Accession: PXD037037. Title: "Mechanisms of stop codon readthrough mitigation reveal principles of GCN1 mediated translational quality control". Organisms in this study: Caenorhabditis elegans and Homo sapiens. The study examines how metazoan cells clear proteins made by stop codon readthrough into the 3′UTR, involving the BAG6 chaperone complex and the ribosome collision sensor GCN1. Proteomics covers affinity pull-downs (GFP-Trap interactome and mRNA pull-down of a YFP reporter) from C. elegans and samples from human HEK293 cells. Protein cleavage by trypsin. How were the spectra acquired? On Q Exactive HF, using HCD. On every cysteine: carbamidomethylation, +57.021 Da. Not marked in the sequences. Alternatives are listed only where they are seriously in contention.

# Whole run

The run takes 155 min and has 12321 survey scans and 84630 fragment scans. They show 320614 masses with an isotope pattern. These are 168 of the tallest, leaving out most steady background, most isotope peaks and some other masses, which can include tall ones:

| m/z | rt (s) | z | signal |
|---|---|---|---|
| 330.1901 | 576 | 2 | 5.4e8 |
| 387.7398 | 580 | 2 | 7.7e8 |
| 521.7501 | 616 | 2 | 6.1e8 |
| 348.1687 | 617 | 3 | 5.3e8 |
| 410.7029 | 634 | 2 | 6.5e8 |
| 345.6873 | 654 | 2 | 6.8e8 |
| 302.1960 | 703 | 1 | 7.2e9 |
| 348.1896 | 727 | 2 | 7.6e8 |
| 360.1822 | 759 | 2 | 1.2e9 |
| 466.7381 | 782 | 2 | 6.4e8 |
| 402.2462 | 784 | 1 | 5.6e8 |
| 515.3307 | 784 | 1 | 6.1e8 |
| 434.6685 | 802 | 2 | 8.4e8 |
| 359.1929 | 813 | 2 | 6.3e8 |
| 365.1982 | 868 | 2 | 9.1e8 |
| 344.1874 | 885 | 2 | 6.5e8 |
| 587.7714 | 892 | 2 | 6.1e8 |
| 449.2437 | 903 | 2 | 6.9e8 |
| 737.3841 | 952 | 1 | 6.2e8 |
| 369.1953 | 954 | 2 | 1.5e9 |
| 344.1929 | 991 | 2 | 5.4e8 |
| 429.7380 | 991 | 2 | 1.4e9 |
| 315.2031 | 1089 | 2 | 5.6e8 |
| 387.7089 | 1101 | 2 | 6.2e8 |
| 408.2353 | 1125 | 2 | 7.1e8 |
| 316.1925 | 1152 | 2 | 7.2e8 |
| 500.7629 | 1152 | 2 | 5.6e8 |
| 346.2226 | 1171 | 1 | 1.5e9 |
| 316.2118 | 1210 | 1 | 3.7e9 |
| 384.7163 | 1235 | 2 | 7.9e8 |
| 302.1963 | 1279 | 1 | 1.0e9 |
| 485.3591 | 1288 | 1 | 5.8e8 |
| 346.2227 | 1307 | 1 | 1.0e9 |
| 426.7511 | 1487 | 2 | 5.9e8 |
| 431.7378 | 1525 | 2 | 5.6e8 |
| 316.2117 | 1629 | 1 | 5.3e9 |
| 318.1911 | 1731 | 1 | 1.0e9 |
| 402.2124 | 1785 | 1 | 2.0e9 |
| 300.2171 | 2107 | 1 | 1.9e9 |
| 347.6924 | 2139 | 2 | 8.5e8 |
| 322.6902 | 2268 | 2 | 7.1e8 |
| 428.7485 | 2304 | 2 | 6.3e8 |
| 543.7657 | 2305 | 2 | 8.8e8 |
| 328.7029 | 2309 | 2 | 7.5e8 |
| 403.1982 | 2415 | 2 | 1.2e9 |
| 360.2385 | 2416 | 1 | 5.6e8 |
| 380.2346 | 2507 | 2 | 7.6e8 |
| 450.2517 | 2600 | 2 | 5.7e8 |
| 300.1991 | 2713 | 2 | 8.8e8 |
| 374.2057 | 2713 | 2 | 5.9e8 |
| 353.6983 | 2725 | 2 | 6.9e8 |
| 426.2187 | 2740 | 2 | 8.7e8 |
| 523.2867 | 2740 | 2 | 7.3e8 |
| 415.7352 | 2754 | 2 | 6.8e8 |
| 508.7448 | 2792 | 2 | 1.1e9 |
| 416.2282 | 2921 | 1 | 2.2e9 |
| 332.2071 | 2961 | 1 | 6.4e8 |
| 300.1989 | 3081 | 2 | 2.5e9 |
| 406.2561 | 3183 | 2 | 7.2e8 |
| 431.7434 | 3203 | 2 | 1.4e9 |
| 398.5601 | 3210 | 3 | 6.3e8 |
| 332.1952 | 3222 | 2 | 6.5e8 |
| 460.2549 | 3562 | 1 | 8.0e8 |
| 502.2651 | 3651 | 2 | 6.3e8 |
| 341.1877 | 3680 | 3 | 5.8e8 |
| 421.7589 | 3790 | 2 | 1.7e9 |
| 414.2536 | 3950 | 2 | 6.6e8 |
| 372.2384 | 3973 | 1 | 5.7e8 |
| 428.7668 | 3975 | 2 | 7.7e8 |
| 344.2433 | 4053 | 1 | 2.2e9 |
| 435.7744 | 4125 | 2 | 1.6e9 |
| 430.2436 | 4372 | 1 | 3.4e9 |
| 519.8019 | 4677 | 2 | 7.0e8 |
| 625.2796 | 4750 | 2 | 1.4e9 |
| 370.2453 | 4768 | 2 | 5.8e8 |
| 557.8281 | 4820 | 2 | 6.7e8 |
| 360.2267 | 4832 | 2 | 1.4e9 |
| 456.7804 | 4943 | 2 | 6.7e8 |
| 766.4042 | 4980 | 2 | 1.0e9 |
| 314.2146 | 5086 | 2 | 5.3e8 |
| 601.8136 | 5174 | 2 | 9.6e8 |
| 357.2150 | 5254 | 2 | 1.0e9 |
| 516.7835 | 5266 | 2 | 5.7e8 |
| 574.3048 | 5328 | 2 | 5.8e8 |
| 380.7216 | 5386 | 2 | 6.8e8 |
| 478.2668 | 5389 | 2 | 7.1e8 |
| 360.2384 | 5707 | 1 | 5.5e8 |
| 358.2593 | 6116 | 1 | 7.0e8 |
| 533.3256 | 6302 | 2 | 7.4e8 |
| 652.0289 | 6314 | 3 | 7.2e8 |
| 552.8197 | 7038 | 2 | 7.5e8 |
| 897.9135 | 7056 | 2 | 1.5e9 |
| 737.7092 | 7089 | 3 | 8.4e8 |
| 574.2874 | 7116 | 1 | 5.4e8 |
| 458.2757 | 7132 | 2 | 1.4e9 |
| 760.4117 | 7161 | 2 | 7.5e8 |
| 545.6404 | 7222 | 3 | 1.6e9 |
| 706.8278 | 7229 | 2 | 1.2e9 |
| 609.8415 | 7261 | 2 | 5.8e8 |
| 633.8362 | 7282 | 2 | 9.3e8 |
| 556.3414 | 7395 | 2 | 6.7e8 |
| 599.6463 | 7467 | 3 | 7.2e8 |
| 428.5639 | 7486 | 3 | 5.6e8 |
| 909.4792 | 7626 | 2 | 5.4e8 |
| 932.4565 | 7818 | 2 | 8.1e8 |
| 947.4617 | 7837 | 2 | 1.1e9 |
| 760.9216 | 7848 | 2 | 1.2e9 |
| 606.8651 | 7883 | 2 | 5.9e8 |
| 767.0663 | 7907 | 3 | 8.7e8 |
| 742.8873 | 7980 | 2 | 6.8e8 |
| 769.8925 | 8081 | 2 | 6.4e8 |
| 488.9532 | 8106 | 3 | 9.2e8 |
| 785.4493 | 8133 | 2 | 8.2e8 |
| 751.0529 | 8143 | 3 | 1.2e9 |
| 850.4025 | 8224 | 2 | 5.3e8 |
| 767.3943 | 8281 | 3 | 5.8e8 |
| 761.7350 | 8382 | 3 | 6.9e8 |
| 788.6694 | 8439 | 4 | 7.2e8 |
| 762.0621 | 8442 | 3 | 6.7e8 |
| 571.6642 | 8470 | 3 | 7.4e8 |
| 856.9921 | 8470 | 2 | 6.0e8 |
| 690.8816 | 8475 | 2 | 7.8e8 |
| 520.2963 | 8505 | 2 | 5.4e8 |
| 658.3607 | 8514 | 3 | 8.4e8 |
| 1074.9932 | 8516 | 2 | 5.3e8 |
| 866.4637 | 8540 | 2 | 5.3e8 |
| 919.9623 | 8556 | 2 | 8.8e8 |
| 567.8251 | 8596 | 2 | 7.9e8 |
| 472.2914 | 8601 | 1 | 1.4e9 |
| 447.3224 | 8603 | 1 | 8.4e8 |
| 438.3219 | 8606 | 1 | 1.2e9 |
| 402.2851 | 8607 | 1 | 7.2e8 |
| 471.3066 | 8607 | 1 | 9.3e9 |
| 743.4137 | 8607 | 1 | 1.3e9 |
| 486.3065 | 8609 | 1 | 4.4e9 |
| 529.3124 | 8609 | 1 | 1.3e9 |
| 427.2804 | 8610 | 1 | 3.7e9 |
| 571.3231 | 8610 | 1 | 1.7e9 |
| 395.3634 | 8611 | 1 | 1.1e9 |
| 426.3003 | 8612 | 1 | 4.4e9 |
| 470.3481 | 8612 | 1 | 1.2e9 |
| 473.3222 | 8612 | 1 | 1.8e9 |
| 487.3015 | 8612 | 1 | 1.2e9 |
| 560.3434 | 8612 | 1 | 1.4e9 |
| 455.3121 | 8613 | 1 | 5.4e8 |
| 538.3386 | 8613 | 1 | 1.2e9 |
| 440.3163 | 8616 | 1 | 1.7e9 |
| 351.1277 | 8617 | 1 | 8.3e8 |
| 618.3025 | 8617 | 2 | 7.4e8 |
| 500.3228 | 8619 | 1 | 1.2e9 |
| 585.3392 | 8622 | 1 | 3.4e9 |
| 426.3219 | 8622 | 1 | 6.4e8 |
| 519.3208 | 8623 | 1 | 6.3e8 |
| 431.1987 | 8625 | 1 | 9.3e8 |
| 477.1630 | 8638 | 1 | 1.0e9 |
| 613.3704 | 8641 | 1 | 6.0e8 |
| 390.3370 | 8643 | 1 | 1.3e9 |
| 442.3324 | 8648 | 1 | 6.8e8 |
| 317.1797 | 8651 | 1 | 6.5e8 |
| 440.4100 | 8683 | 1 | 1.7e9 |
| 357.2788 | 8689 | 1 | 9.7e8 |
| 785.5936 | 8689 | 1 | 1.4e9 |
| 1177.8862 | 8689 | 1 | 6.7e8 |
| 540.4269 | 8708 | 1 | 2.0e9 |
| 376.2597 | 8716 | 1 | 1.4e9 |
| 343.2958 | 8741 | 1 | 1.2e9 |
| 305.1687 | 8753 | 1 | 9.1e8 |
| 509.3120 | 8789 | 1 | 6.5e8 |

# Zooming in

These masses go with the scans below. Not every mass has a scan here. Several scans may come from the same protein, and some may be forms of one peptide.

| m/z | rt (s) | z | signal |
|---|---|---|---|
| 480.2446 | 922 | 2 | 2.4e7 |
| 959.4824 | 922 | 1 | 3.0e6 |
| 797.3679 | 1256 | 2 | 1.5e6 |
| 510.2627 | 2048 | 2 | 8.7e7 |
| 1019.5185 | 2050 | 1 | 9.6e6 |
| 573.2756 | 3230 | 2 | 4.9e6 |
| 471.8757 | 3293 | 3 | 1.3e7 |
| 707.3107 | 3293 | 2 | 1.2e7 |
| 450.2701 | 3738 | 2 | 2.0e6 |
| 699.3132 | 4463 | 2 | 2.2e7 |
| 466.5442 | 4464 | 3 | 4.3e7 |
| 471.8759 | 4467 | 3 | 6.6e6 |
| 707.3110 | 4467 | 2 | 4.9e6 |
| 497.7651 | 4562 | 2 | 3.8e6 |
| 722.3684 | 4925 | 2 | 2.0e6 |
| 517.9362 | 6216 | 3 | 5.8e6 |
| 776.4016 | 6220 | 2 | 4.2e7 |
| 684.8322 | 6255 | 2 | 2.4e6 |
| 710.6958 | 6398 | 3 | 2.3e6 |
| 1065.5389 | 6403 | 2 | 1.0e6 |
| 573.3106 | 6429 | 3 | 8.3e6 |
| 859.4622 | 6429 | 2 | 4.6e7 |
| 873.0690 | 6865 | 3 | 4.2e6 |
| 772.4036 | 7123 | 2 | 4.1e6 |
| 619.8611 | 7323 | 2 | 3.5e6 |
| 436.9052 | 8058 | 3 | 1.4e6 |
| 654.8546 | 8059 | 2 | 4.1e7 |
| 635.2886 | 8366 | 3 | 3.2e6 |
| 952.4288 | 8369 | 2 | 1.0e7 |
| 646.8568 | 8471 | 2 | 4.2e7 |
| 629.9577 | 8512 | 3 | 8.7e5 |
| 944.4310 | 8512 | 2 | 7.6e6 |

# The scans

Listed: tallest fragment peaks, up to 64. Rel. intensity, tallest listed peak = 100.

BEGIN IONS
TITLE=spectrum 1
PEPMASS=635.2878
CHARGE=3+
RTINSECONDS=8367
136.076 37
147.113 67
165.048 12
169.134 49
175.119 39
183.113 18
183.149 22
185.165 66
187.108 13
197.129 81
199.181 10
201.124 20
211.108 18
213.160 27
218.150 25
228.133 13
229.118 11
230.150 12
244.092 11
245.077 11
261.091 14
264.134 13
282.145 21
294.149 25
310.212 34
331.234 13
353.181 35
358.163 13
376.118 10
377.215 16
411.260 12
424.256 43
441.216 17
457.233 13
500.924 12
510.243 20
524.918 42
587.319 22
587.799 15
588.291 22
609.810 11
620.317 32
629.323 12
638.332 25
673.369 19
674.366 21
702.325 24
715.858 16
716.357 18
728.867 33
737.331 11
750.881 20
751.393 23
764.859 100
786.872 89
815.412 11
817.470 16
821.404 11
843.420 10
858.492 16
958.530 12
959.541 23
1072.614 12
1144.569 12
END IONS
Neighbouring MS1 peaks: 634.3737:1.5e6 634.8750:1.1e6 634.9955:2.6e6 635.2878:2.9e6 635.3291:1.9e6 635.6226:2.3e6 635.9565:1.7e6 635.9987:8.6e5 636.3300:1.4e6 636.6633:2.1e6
Candidate: VIEDMEENELNFFM(+15.99)K
ID confidence: firm
Next best: none
Source protein: NADH dehydrogenase [ubiquinone] 1 beta subcomplex subunit 10 (ndub-10, Q93831)
Annotated peaks: 147.11: y1 | 294.15: y2 | 441.22: y3 | 588.29: y4 | 702.33: y5 | 815.41: y6 | 213.16: b2 | 457.23: b4 | 230.15: y2-CH4SO | 638.33: y5-CH4SO | 185.17: a2

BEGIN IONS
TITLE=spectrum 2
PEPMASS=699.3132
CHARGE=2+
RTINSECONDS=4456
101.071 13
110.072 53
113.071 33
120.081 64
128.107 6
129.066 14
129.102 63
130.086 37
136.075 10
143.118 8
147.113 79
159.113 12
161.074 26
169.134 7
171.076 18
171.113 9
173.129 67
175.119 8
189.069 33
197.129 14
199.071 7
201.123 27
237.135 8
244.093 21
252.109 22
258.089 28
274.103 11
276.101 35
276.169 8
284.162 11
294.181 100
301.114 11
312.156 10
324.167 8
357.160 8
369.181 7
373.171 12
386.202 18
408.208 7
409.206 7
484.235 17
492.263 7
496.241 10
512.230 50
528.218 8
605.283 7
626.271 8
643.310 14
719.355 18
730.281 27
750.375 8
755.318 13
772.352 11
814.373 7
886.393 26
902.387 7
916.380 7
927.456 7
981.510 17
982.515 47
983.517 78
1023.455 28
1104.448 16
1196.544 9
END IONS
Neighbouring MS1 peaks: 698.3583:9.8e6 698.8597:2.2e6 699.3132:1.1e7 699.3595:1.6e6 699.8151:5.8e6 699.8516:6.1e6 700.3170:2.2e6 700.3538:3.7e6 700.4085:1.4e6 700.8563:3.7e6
Candidate: GMSVHNEFSDFK
ID confidence: firm
Next best: none
Source protein: CUB_2 domain-containing protein (irg-8, H2L0Q1)
Annotated peaks: 147.11: y1 | 294.18: y2 | 409.21: y3 | 496.24: y4 | 643.31: y5 | 772.35: y6 | 886.39: y7 | 1023.46: y8 | 605.28: y10^2 | 189.07: b2 | 276.10: b3 | 512.23: b5 | 626.27: b6 | 755.32: b7 | 902.39: b8 | 1104.45: b10 | 129.10: y1-H2O | 130.09: y1-NH3 | 276.17: y2-H2O | 258.09: b3-H2O | 357.16: b4-H2O | 161.07: a2 | 484.24: a5 | 237.14: int. VH | 244.09: int. NE | 252.11: int. HN | 324.17: int. SVH | 528.22: int. HNEF | 110.07: immonium H | 120.08: immonium F

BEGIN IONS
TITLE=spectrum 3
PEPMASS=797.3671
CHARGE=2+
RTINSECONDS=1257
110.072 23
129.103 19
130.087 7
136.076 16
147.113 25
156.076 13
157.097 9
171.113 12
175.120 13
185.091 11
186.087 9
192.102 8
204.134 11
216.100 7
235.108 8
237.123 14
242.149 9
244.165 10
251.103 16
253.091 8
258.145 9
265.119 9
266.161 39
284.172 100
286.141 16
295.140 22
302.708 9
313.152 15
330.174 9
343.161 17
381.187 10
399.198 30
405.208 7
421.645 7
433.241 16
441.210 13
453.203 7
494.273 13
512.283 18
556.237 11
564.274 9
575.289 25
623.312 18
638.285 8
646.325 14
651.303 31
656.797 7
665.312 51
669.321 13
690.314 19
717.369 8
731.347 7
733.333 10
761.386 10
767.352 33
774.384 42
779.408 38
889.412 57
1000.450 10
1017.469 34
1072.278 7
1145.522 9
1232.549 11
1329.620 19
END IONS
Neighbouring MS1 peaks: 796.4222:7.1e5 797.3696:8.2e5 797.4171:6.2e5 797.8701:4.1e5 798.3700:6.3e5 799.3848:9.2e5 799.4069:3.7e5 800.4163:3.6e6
Candidate: YTPSQQN(+0.98)GAAGSQQR
ID confidence: firm
Next best: none
Source protein: Uncharacterized protein T27F2.1 (T27F2.1, Q22836)
Annotated peaks: 175.12: y1 | 575.29: y5 | 646.33: y6 | 717.37: y7 | 774.38: y8 | 889.41: y9 | 1017.47: y10 | 1145.52: y11 | 1232.55: y12 | 1329.62: y13 | 665.31: y13^2 | 265.12: b2 | 1000.45: y10-NH3 | 656.80: y13-NH3^2 | 237.12: a2 | 216.10: int. AGS | 286.14: int. TPS | 295.14: int. PSQ-H2O | 313.15: int. PSQ | 441.21: int. PSQQ | 556.24: int. PSQQN(+0.98) | 136.08: immonium Y

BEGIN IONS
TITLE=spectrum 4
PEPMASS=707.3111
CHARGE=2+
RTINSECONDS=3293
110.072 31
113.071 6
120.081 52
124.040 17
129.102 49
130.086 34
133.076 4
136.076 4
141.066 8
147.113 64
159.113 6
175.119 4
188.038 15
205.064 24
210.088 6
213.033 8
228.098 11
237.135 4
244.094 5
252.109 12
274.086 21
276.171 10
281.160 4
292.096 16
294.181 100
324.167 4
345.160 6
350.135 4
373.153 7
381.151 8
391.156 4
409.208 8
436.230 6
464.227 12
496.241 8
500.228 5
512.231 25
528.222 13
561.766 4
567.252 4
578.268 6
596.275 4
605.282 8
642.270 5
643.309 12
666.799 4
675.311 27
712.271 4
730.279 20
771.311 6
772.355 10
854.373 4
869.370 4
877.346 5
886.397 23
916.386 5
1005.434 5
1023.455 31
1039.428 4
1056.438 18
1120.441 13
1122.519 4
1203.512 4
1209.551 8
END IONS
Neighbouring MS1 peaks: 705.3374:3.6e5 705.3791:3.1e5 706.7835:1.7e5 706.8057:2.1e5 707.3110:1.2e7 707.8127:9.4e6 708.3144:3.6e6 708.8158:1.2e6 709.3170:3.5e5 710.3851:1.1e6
Compared with scan 2, this peptide measures about 16.00 Da heavier. Shared peaks include that scan's y2, y3, y4, y5, y6, y7, y8 and y10^2. Moved by the same mass: scan 2's b2 to 205.06, b3 to 292.10, b5 to 528.22, b6 to 642.27, b7 to 771.31.
Candidate: GM(+15.99)SVHNEFSDFK
ID confidence: firm
Next best: none
Source protein: CUB_2 domain-containing protein (irg-8, H2L0Q1)
Annotated peaks: 147.11: y1 | 294.18: y2 | 409.21: y3 | 496.24: y4 | 643.31: y5 | 772.36: y6 | 886.40: y7 | 1023.46: y8 | 512.23: y8^2 | 1122.52: y9 | 561.77: y9^2 | 1209.55: y10 | 605.28: y10^2 | 205.06: b2 | 292.10: b3 | 528.22: b5 | 642.27: b6 | 771.31: b7 | 1120.44: b10 | 129.10: y1-H2O | 130.09: y1-NH3 | 276.17: y2-H2O | 869.37: y7-NH3 | 1005.43: y8-H2O | 596.28: y10-H2O^2 | 141.07: b2-CH4SO | 228.10: b3-CH4SO | 274.09: b3-H2O | 373.15: b4-H2O | 464.23: b5-CH4SO | 578.27: b6-CH4SO | 1056.44: b10-CH4SO | 1203.51: b11-CH4SO | 500.23: a5 | 675.31: parent-CH4SO^2 | 237.14: int. VH | 244.09: int. NE | 252.11: int. HN | 324.17: int. SVH | 350.14: int. FSD | 381.15: int. HNE | 110.07: immonium H | 120.08: immonium F

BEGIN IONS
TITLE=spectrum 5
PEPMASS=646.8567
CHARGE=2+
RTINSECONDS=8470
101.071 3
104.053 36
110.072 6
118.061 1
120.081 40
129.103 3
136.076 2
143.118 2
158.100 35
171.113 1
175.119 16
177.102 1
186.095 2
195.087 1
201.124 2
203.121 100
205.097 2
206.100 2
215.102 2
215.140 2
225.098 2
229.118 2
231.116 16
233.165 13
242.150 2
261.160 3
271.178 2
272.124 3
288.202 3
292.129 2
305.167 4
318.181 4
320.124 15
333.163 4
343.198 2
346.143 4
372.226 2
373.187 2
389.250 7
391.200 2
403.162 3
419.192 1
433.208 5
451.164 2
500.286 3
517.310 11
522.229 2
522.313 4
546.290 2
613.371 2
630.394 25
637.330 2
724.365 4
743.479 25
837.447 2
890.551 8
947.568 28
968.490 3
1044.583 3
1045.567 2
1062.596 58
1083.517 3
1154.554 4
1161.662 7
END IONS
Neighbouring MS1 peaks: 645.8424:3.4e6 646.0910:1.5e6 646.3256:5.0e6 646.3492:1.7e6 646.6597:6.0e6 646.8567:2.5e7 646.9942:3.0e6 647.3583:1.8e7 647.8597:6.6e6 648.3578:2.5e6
Candidate: MVDGFILQTLR
ID confidence: firm
Next best: none
Source protein: NADH dehydrogenase [ubiquinone] 1 beta subcomplex subunit 10 (ndub-10, Q93831)
Annotated peaks: 175.12: y1 | 288.20: y2 | 389.25: y3 | 517.31: y4 | 630.39: y5 | 743.48: y6 | 890.55: y7 | 947.57: y8 | 1062.60: y9 | 1161.66: y10 | 231.12: b2 | 346.14: b3 | 403.16: b4 | 271.18: y2-NH3 | 372.23: y3-NH3 | 500.29: y4-NH3 | 613.37: y5-NH3 | 1044.58: y9-H2O | 1045.57: y9-NH3 | 203.12: a2 | 177.10: int. GF-CO | 205.10: int. GF | 215.10: int. VD | 215.14: int. TL | 233.17: int. FI-CO | 242.15: int. LQ | 261.16: int. FI | 272.12: int. VDG | 318.18: int. GFI | 320.12: int. DGF | 343.20: int. LQT | 419.19: int. VDGF | 433.21: int. DGFI | 101.07: immonium Q | 104.05: immonium M | 120.08: immonium F

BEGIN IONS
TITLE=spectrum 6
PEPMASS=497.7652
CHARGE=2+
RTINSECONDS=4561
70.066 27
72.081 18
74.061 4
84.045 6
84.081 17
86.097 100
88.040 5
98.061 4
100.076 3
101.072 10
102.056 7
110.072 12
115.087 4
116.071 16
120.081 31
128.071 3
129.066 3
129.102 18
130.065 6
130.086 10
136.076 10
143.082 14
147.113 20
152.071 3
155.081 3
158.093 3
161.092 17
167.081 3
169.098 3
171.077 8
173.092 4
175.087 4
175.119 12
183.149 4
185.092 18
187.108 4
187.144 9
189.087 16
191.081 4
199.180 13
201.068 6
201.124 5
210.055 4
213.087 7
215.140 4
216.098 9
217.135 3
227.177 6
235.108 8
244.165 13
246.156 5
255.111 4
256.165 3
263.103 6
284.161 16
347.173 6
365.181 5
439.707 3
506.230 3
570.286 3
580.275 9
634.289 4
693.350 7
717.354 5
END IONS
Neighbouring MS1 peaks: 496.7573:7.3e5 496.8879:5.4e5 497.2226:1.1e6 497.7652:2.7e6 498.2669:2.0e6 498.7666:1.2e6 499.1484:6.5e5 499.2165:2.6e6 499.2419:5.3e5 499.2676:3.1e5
Candidate: STIISQW(+31.99)K
ID confidence: good
Next best: none
Source protein: CUB_2 domain-containing protein (irg-8, H2L0Q1)
Annotated peaks: 147.11: y1 | 365.18: y2 | 580.28: y4 | 693.35: y5 | 189.09: b2 | 129.10: y1-H2O | 130.09: y1-NH3 | 347.17: y2-H2O | 171.08: b2-H2O | 284.16: b3-H2O | 161.09: a2 | 74.06: immonium T | 84.05: immonium Q-NH3 | 84.08: immonium K-NH3 | 86.10: immonium L/I | 101.07: immonium Q

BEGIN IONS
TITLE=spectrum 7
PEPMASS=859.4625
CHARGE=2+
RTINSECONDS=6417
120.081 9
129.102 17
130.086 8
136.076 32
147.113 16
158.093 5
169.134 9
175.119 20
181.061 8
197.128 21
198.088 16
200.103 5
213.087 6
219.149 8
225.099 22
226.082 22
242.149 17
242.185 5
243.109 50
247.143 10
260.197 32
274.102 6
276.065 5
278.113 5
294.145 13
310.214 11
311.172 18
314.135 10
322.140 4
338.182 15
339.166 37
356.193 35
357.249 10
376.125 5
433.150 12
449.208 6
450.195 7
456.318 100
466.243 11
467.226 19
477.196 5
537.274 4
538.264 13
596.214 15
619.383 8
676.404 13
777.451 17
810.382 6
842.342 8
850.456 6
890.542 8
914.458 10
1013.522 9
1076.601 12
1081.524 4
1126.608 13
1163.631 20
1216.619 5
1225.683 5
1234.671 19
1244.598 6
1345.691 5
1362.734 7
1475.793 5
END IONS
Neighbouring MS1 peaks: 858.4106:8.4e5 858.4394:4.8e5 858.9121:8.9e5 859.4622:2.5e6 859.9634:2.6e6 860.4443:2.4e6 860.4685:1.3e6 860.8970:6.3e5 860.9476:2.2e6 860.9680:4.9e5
Candidate: QNLQASGEITGYPVLK
ID confidence: firm
Next best: none
Source protein: CUB_2 domain-containing protein (irg-8, H2L0Q1)
Annotated peaks: 147.11: y1 | 260.20: y2 | 456.32: y4 | 619.38: y5 | 676.40: y6 | 777.45: y7 | 890.54: y8 | 1076.60: y10 | 1163.63: y11 | 1234.67: y12 | 1362.73: y13 | 243.11: b2 | 356.19: b3 | 129.10: y1-H2O | 130.09: y1-NH3 | 242.19: y2-H2O | 1345.69: y13-NH3 | 225.10: b2-H2O | 226.08: b2-NH3 | 338.18: b3-H2O | 339.17: b3-NH3 | 466.24: b4-H2O | 467.23: b4-NH3 | 537.27: b5-H2O | 538.26: b5-NH3 | 810.38: b8-H2O | 1081.52: b11-H2O | 1244.60: b12-H2O | 850.46: parent-H2O^2 | 169.13: int. PV-CO | 197.13: int. PV | 200.10: int. QA | 242.15: int. LQ | 274.10: int. SGE | 310.21: int. PVL | 322.14: int. TGY | 136.08: immonium Y

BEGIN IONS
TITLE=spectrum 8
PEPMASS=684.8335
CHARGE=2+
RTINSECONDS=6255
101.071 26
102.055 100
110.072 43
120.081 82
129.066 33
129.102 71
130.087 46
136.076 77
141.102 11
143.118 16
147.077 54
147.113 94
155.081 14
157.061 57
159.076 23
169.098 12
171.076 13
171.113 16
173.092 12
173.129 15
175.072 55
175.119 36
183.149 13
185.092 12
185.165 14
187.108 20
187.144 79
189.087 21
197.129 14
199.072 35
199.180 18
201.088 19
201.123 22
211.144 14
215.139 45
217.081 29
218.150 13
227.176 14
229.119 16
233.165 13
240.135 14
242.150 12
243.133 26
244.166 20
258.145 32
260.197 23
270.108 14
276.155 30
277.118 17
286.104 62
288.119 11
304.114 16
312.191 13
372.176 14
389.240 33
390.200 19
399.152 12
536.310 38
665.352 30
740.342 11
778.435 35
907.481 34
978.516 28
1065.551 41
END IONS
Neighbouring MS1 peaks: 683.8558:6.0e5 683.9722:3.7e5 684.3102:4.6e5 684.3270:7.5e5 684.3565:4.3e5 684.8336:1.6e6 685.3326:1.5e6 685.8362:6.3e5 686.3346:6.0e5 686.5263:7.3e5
Candidate: SSESAELEFLEK
ID confidence: firm
Next best: none
Source protein: FERM domain-containing protein (frm-4, H2KYZ7)
Annotated peaks: 147.11: y1 | 276.16: y2 | 389.24: y3 | 536.31: y4 | 665.35: y5 | 778.44: y6 | 907.48: y7 | 978.52: y8 | 1065.55: y9 | 175.07: b2 | 304.11: b3 | 129.10: y1-H2O | 130.09: y1-NH3 | 258.15: y2-H2O | 157.06: b2-H2O | 286.10: b3-H2O | 147.08: a2 | 159.08: int. SA | 173.09: int. AE-CO | 189.09: int. SE-CO | 199.07: int. SE-H2O | 201.09: int. AE | 215.14: int. EL-CO | 217.08: int. SE | 243.13: int. EL | 270.11: int. ESA-H2O | 277.12: int. EF | 288.12: int. ESA | 372.18: int. ELE | 390.20: int. LEF | 102.06: immonium E | 120.08: immonium F

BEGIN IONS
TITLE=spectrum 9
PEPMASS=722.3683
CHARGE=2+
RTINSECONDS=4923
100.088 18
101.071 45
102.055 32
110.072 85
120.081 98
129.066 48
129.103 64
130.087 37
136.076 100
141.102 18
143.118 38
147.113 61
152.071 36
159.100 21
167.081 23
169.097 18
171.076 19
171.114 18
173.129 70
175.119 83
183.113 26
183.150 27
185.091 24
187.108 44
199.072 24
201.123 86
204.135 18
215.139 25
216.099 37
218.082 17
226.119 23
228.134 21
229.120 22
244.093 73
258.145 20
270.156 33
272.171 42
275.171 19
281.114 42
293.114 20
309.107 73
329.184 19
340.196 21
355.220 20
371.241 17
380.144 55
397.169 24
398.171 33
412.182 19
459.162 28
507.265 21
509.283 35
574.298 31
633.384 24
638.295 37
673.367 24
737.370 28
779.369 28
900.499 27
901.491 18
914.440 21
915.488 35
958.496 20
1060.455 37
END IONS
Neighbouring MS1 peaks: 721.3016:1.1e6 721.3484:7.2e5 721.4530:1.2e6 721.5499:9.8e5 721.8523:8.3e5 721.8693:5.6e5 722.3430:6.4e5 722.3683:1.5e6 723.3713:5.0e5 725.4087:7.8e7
Candidate: unassigned

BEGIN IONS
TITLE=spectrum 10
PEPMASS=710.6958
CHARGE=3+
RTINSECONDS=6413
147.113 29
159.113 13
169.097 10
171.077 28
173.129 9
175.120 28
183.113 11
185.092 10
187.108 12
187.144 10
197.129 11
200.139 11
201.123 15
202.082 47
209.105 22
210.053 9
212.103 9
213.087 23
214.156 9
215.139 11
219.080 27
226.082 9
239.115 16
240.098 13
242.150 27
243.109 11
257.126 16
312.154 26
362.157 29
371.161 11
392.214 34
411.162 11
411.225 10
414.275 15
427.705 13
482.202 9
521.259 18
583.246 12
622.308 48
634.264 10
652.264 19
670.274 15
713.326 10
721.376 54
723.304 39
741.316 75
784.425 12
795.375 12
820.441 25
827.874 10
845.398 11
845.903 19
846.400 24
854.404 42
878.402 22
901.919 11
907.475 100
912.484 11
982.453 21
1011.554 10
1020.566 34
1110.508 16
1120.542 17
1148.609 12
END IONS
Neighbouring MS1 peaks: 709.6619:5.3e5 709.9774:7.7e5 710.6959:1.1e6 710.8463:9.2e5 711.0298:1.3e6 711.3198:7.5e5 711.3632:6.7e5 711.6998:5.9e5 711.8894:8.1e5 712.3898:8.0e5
Candidate: AHSDATSALQQISVVTESGTK
ID confidence: firm
Next best: none
Source protein: CUB_2 domain-containing protein (irg-8, H2L0Q1)
Annotated peaks: 147.11: y1 | 392.21: y4 | 521.26: y5 | 622.31: y6 | 721.38: y7 | 820.44: y8 | 907.48: y9 | 1020.57: y10 | 1148.61: y11 | 209.11: b2 | 411.16: b4 | 482.20: b5 | 583.25: b6 | 670.27: b7 | 741.32: b8 | 371.16: b8^2 | 854.40: b9 | 427.71: b9^2 | 982.45: b10 | 1110.51: b11 | 652.26: b7-H2O | 723.30: b8-H2O | 362.16: b8-H2O^2 | 713.33: a8 | 159.11: int. SV-CO | 169.10: int. SV-H2O | 173.13: int. IS-CO | 183.11: int. IS-H2O | 187.11: int. SV | 201.12: int. IS | 214.16: int. LQ-CO | 242.15: int. LQ | 257.13: int. QQ

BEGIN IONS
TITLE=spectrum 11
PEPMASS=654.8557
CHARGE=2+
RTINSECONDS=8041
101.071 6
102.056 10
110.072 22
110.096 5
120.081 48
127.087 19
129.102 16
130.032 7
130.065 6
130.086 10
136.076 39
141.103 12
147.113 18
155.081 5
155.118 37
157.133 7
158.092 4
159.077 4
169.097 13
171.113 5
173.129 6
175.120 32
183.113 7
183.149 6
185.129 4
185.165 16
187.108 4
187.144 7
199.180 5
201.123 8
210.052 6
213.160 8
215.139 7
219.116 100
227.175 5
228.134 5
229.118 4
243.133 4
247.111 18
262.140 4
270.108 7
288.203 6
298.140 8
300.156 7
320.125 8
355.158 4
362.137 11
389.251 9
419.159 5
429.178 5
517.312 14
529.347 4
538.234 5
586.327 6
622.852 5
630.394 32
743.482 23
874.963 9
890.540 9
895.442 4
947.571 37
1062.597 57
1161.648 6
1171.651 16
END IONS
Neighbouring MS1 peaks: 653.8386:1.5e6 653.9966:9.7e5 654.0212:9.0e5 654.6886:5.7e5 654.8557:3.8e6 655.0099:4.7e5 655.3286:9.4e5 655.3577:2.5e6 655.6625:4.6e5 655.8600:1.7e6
Relative to scan 5, this peptide measures about 16.00 Da heavier. The peaks in common include that scan's y3, y4, y5, y6, y7, y8, y9 and y10. Moved by the same mass: that scan's b2 to 247.11, b3 to 362.14, b4 to 419.16.
Candidate: M(+15.99)VDGFILQTLR
ID confidence: firm
Next best: none
Source protein: NADH dehydrogenase [ubiquinone] 1 beta subcomplex subunit 10 (ndub-10, Q93831)
Annotated peaks: 175.12: y1 | 288.20: y2 | 389.25: y3 | 517.31: y4 | 630.39: y5 | 743.48: y6 | 890.54: y7 | 947.57: y8 | 1062.60: y9 | 1161.65: y10 | 247.11: b2 | 362.14: b3 | 419.16: b4 | 158.09: y1-NH3 | 183.11: b2-CH4SO | 298.14: b3-CH4SO | 355.16: b4-CH4SO | 219.12: a2 | 622.85: parent-CH4SO^2 | 187.14: int. TL-CO | 199.18: int. IL-CO | 215.14: int. TL | 227.18: int. IL | 320.13: int. DGF | 101.07: immonium Q | 120.08: immonium F

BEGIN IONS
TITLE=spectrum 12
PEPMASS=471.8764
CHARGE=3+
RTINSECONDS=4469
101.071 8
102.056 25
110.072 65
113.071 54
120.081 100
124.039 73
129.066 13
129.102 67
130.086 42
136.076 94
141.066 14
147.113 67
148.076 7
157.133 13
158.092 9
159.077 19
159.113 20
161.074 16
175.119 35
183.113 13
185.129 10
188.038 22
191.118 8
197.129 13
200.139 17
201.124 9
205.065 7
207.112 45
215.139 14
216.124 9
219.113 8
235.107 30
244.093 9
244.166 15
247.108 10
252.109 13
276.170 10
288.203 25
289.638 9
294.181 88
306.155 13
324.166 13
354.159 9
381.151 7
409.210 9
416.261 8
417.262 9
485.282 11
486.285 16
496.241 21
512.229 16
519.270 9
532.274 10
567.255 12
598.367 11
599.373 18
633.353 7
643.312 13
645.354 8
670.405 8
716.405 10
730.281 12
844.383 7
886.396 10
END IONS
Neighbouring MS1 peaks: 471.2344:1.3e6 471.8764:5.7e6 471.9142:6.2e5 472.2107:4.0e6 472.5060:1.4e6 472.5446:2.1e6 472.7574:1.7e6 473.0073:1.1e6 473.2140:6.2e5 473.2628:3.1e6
Same neutral mass as scan 4, at another charge, but 20 min later. The peaks in common include that scan's b2, y1, y2, y3, y4, y5, y7 and y8^2.
Candidate: GM(+15.99)SVHNEFSDFK
ID confidence: firm
Next best: none
Source protein: CUB_2 domain-containing protein (irg-8, H2L0Q1)
Annotated peaks: 147.11: y1 | 294.18: y2 | 409.21: y3 | 496.24: y4 | 643.31: y5 | 886.40: y7 | 512.23: y8^2 | 205.07: b2 | 129.10: y1-H2O | 130.09: y1-NH3 | 276.17: y2-H2O | 141.07: b2-CH4SO | 306.16: int. SVH-H2O | 324.17: int. SVH | 381.15: int. HNE | 102.06: immonium E | 110.07: immonium H | 120.08: immonium F

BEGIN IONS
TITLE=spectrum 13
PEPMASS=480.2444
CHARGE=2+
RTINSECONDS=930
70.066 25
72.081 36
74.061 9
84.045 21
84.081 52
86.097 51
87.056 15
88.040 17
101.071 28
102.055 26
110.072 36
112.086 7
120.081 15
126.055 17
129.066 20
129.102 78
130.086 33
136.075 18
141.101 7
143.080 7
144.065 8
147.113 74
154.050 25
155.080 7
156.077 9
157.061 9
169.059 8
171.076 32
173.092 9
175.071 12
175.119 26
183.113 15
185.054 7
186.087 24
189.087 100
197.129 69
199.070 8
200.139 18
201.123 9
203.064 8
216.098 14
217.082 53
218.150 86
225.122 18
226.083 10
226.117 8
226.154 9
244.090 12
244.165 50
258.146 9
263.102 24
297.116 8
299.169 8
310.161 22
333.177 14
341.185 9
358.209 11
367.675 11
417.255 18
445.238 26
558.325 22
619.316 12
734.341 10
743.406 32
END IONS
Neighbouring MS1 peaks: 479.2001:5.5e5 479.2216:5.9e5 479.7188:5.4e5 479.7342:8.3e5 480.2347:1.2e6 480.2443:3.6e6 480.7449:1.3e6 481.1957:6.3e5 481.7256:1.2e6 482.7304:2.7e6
Candidate: SEGQISNPK
ID confidence: firm
Next best: none
Source protein: Beta-glucuronidase (CELE_Y105E8B.9, Q95Q32)
Annotated peaks: 147.11: y1 | 244.17: y2 | 358.21: y3 | 445.24: y4 | 558.33: y5 | 743.41: y7 | 217.08: b2 | 129.10: y1-H2O | 130.09: y1-NH3 | 226.15: y2-H2O | 341.19: y3-NH3 | 199.07: b2-H2O | 189.09: a2 | 299.17: int. GQI | 70.07: immonium P | 84.05: immonium E-H2O | 84.08: immonium K-NH3 | 86.10: immonium L/I | 87.06: immonium N | 101.07: immonium Q | 102.06: immonium E

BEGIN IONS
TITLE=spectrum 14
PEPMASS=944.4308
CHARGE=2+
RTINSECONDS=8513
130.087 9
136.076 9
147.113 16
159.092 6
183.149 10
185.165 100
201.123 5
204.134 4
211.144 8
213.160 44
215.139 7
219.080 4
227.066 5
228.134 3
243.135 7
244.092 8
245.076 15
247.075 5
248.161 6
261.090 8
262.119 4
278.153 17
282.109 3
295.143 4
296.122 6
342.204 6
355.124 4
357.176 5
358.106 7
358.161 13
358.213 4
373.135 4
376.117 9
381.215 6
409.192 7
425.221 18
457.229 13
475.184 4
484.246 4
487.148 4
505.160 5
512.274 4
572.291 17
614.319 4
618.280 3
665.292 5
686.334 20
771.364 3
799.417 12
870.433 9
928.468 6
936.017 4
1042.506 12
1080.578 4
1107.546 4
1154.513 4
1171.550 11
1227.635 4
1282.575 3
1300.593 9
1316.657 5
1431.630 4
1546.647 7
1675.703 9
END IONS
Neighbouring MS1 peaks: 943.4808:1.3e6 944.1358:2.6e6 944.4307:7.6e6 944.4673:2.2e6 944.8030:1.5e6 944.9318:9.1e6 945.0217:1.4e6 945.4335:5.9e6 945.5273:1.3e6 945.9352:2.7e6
Compared with scan 1, this peptide measures about 15.99 Da lighter. Recurring here: that scan's b2, b4 and y1. Moved by the same mass: that scan's y2 to 278.15, y3 to 425.22, y4 to 572.29, y5 to 686.33, y6 to 799.42.
Candidate: VIEDMEENELNFFMK
ID confidence: firm
Next best: none
Source protein: NADH dehydrogenase [ubiquinone] 1 beta subcomplex subunit 10 (ndub-10, Q93831)
Annotated peaks: 147.11: y1 | 278.15: y2 | 425.22: y3 | 572.29: y4 | 686.33: y5 | 799.42: y6 | 928.47: y7 | 1042.51: y8 | 1171.55: y9 | 1300.59: y10 | 1431.63: y11 | 1546.65: y12 | 1675.70: y13 | 213.16: b2 | 342.20: b3 | 457.23: b4 | 130.09: y1-NH3 | 1154.51: y9-NH3 | 1282.58: y10-H2O | 185.17: a2 | 215.14: int. IE-CO | 219.08: int. DM-CO | 227.07: int. ED-H2O | 228.13: int. LN | 243.14: int. IE | 244.09: int. EN | 245.08: int. ED | 247.08: int. DM | 261.09: int. ME | 262.12: int. NF | 295.14: int. FF | 355.12: int. EEN-H2O | 357.18: int. NEL | 358.11: int. EDM-H2O | 358.16: int. IED | 373.14: int. EEN | 376.12: int. EDM | 505.16: int. EDME

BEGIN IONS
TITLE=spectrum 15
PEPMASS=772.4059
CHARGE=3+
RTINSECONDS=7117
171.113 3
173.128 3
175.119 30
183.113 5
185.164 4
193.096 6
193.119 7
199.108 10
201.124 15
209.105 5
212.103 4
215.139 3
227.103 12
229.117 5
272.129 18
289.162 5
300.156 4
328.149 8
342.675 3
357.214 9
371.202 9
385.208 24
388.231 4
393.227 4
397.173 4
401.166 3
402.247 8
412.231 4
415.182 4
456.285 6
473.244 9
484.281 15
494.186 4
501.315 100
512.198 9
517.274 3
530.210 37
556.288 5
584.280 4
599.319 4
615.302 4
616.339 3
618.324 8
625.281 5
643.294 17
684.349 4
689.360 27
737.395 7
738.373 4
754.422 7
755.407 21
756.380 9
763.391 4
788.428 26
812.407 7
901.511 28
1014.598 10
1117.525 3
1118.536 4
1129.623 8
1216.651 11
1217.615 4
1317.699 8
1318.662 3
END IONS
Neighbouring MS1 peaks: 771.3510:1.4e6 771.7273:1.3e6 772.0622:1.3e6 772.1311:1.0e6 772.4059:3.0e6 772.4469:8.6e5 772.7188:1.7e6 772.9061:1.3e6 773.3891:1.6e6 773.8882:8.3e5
Candidate: HAIAYQQIATVYEQLGDHQK via the M+2 peak
ID confidence: fair
Next best: none
Source protein: TPR_REGION domain-containing protein (tftc-3, Q95PV7), if the peptide is right
Annotated peaks: 412.23: y3 | 584.28: y5 | 1117.53: y9 | 209.11: b2 | 393.23: b4 | 556.29: b5 | 684.35: b6 | 342.68: b6^2 | 812.41: b7 | 1118.54: y9 13C

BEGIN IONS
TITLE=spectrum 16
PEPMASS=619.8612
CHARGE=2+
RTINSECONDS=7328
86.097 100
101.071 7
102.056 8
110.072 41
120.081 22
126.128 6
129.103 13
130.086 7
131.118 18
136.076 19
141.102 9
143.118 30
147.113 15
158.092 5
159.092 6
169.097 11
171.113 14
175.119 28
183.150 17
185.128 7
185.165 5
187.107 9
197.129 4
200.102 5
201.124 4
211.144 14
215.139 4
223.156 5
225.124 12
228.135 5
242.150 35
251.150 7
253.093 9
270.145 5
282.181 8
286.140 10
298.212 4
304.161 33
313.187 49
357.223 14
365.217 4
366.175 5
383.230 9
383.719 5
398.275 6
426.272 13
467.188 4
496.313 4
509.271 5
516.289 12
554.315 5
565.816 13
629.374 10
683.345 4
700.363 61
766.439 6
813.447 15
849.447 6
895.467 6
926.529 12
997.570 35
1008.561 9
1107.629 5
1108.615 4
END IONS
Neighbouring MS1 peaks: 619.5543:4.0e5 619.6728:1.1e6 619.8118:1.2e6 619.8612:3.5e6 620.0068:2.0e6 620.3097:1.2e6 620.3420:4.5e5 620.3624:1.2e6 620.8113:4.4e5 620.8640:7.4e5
Candidate: IQALIPALDER
ID confidence: firm
Next best: none
Source protein: Cyclin-H (cyh-1, A0A7R9SUL6)
Annotated peaks: 175.12: y1 | 304.16: y2 | 700.36: y6 | 813.45: y7 | 926.53: y8 | 997.57: y9 | 242.15: b2 | 313.19: b3 | 426.27: b4 | 158.09: y1-NH3 | 554.32: y10-H2O^2 | 225.12: b2-NH3 | 398.28: a4 | 141.10: int. PA-CO | 169.10: int. PA | 183.15: int. IP-CO | 185.13: int. AL | 200.10: int. QA | 211.14: int. IP | 282.18: int. IPA | 298.21: int. ALI | 86.10: immonium L/I | 101.07: immonium Q | 102.06: immonium E
Likely co-fragmented peptide: GLDVDHLVIEHINVQR, 3+, precursor 619.67. Ions: 171.11: b2 | 286.14: b3 | 516.29: y4 | 629.37: y5 | 849.45: b8 | 1008.56: y8 | 1107.63: y9

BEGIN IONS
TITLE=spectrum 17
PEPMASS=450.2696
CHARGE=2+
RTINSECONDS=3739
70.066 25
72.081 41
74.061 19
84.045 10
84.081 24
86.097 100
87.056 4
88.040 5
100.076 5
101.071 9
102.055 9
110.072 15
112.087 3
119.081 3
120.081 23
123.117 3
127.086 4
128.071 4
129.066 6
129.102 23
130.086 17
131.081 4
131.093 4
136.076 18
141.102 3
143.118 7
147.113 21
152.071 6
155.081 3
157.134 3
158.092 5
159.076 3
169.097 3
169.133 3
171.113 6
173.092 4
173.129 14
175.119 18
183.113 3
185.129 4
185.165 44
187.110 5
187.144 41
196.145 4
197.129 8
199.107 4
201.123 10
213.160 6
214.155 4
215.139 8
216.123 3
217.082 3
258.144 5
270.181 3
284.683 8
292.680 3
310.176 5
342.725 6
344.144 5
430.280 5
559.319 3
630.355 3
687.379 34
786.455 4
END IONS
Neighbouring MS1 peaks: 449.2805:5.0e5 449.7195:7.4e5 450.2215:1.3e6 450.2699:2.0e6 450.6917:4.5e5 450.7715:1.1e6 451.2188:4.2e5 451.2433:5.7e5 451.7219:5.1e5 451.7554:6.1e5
Candidate: LVGAEALAR
ID confidence: firm
Next best: none
Source protein: HEAT repeat-containing protein 5B (soap-1, O01485)
Annotated peaks: 175.12: y1 | 430.28: y4 | 559.32: y5 | 630.36: y6 | 687.38: y7 | 786.46: y8 | 213.16: b2 | 270.18: b3 | 158.09: y1-NH3 | 185.17: a2 | 72.08: immonium V | 84.05: immonium E-H2O | 86.10: immonium L/I | 102.06: immonium E | 112.09: immonium R-NH3

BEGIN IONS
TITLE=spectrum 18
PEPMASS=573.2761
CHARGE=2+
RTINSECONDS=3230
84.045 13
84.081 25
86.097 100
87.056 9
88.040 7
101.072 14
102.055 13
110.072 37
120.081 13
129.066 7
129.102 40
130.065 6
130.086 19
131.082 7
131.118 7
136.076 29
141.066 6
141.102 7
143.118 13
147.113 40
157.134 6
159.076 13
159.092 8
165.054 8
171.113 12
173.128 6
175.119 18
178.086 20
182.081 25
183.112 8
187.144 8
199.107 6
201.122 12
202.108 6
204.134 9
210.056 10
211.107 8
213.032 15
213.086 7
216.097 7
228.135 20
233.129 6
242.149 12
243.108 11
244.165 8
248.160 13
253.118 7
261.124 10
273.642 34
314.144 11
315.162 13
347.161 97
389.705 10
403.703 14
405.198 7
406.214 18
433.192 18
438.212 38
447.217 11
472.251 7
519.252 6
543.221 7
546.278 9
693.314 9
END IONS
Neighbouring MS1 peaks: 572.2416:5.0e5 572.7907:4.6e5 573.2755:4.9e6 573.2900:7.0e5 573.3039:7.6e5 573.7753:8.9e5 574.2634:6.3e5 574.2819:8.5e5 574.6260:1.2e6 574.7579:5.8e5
Candidate: HSAHLM(+15.99)LSAY
ID confidence: fair
Next best: none
Source protein: Uncharacterized protein (B0379.1, Q9XU45), if the peptide is right
Annotated peaks: 182.08: y1 | 253.12: y2 | 433.19: b4 | 546.28: b5 | 273.64: b5^2 | 693.31: b6 | 347.16: b6^2 | 403.70: b7^2 | 447.22: b8^2 | 438.21: b8-H2O^2 | 405.20: a4 | 131.08: int. SA-CO | 141.07: int. SA-H2O | 159.08: int. SA | 173.13: int. LS-CO | 183.11: int. LS-H2O | 201.12: int. LS | 233.13: int. LM(+15.99)-CO | 261.12: int. LM(+15.99) | 86.10: immonium L/I | 110.07: immonium H | 136.08: immonium Y

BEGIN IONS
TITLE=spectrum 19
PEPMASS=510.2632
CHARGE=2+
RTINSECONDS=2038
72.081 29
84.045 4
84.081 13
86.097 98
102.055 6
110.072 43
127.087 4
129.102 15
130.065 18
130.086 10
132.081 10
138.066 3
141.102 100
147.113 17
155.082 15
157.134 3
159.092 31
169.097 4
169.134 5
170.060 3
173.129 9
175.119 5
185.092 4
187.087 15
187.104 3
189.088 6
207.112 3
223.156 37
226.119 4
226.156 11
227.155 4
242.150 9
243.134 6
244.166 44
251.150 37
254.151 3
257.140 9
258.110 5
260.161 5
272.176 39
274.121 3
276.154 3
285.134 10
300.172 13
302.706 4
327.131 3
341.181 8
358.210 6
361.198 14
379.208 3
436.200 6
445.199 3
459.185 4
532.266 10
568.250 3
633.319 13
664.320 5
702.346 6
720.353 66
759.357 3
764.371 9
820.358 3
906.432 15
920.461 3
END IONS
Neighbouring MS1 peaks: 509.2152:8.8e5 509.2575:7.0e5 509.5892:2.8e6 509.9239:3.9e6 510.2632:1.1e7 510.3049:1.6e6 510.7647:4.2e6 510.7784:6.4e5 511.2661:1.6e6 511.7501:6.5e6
Candidate: IWSTSSNPK
ID confidence: firm
Next best: none
Source protein: CUB_2 domain-containing protein (irg-8, H2L0Q1)
Annotated peaks: 147.11: y1 | 244.17: y2 | 358.21: y3 | 532.27: y5 | 633.32: y6 | 720.35: y7 | 906.43: y8 | 300.17: b2 | 129.10: y1-H2O | 130.09: y1-NH3 | 226.16: y2-H2O | 341.18: y3-NH3 | 702.35: y7-H2O | 272.18: a2 | 189.09: int. ST | 84.08: immonium K-NH3 | 86.10: immonium L/I | 159.09: immonium W

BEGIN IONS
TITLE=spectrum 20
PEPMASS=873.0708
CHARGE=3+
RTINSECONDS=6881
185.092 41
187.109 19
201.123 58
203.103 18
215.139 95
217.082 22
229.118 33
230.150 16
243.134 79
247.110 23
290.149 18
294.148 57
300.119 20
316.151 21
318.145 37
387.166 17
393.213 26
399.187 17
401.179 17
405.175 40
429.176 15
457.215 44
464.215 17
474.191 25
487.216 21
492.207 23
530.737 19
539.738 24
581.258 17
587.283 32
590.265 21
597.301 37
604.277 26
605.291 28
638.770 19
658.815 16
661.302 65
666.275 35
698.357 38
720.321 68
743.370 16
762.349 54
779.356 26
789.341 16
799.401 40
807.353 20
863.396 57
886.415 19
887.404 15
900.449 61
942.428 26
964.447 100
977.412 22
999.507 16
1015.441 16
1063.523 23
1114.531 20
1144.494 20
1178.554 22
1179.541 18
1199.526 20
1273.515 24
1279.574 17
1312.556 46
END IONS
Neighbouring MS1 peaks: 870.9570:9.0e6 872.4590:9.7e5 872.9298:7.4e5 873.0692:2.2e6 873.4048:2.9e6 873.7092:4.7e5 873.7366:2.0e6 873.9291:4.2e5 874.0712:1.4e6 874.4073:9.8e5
Candidate: IEPGYSSIDSSTTTDVTTTGFYM(+15.99)K
ID confidence: firm
Next best: none
Source protein: CUB_2 domain-containing protein (irg-8, H2L0Q1)
Annotated peaks: 294.15: y2 | 457.22: y3 | 604.28: y4 | 661.30: y5 | 762.35: y6 | 863.40: y7 | 964.45: y8 | 1063.52: y9 | 1178.55: y10 | 1279.57: y11 | 942.43: y17^2 | 243.13: b2 | 230.15: y2-CH4SO | 393.21: y3-CH4SO | 597.30: y5-CH4SO | 799.40: y7-CH4SO | 900.45: y8-CH4SO | 581.26: y10-NH3^2 | 1179.54: y22-NH3^2 | 215.14: a2 | 316.15: int. SID | 318.15: int. PGY | 405.18: int. PGYS | 492.21: int. PGYSS | 605.29: int. PGYSSI

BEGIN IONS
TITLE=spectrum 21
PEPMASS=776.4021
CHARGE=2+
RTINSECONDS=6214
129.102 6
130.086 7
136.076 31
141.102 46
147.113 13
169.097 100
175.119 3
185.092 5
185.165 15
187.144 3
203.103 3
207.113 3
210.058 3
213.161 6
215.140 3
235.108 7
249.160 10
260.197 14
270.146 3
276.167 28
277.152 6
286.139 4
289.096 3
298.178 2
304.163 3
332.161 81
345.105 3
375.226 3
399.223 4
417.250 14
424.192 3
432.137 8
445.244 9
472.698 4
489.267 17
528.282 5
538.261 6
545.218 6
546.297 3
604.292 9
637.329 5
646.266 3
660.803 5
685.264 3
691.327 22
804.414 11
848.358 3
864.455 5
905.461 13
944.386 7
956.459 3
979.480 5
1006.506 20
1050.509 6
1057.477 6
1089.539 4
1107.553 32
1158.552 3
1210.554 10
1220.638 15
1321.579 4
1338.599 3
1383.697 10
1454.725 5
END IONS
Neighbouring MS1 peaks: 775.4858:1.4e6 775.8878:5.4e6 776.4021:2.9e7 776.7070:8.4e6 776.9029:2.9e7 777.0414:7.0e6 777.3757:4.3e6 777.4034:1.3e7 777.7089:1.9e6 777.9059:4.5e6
Candidate: PAYLTTTLSDNDLK
ID confidence: firm
Next best: none
Source protein: CUB_2 domain-containing protein (irg-8, H2L0Q1)
Annotated peaks: 147.11: y1 | 260.20: y2 | 375.23: y3 | 489.27: y4 | 604.29: y5 | 691.33: y6 | 804.41: y7 | 905.46: y8 | 1006.51: y9 | 1107.55: y10 | 1220.64: y11 | 1383.70: y12 | 169.10: b2 | 332.16: b3 | 445.24: b4 | 546.30: b5 | 129.10: y1-H2O | 130.09: y1-NH3 | 1089.54: y10-H2O | 528.28: b5-H2O | 141.10: a2 | 304.16: a3 | 417.25: a4 | 185.09: int. TT-H2O | 187.14: int. LT-CO | 203.10: int. TT | 207.11: int. AY-CO | 215.14: int. LT | 235.11: int. AY | 345.11: int. DND | 432.14: int. SDND | 136.08: immonium Y

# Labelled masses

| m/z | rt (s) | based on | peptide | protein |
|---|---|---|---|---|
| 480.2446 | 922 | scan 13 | SEGQISNPK | Beta-glucuronidase (Q95Q32) |
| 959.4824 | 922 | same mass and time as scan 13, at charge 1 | SEGQISNPK | Beta-glucuronidase (Q95Q32) |
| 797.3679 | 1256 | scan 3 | YTPSQQN(+0.98)GAAGSQQR | T27F2.1 |
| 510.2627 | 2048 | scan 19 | IWSTSSNPK | irg-8 |
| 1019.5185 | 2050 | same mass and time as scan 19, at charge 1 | IWSTSSNPK | irg-8 |
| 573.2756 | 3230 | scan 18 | HSAHLM(+15.99)LSAY (uncertain) | Uncharacterized protein (Q9XU45), if the peptide is right |
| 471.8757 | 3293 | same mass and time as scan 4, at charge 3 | GM(+15.99)SVHNEFSDFK | irg-8 |
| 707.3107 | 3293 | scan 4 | GM(+15.99)SVHNEFSDFK | irg-8 |
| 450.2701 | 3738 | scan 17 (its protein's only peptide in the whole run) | LVGAEALAR | soap-1 (rests on one peptide) |
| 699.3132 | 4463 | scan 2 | GMSVHNEFSDFK | irg-8 |
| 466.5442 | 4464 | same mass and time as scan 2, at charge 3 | GMSVHNEFSDFK | irg-8 |
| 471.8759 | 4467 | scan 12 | GM(+15.99)SVHNEFSDFK | irg-8 |
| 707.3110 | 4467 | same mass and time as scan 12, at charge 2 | GM(+15.99)SVHNEFSDFK | irg-8 |
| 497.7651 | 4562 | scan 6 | STIISQW(+31.99)K | irg-8 |
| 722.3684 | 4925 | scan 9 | unassigned | - |
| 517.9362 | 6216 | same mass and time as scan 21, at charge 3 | PAYLTTTLSDNDLK | irg-8 |
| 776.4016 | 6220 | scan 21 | PAYLTTTLSDNDLK | irg-8 |
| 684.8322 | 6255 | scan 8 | SSESAELEFLEK | frm-4 |
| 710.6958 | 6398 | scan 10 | AHSDATSALQQISVVTESGTK | irg-8 |
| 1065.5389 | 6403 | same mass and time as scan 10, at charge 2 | AHSDATSALQQISVVTESGTK | irg-8 |
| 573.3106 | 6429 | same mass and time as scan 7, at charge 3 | QNLQASGEITGYPVLK | irg-8 |
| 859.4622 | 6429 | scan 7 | QNLQASGEITGYPVLK | irg-8 |
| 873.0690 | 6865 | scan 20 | IEPGYSSIDSSTTTDVTTTGFYM(+15.99)K | irg-8 |
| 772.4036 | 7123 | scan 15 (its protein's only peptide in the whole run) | HAIAYQQIATVYEQLGDHQK via the M+2 peak (uncertain) | tftc-3, if the peptide is right (rests on one peptide) |
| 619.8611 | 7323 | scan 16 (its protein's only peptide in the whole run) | IQALIPALDER | cyh-1 (rests on one peptide) |
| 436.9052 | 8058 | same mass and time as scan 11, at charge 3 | M(+15.99)VDGFILQTLR | ndub-10 |
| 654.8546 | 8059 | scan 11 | M(+15.99)VDGFILQTLR | ndub-10 |
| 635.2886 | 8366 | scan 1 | VIEDMEENELNFFM(+15.99)K | ndub-10 |
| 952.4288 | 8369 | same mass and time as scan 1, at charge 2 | VIEDMEENELNFFM(+15.99)K | ndub-10 |
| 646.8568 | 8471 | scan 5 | MVDGFILQTLR | ndub-10 |
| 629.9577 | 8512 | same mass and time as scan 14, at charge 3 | VIEDMEENELNFFMK | ndub-10 |
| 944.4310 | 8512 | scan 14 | VIEDMEENELNFFMK | ndub-10 |

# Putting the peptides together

- Scans 1, 5, 11 and 14: 2 peptides of NADH dehydrogenase [ubiquinone] 1 beta subcomplex subunit 10 (ndub-10, Q93831). These scans cover residues 101-111 and 131-145 of its 260 residues.
- Scans 2, 4, 6, 7, 10, 12, 19, 20 and 21: 7 peptides of CUB_2 domain-containing protein (irg-8, H2L0Q1). These scans cover residues 30-41, 52-72, 79-108, 164-171, 235-258 and 330-338 of its 386 residues.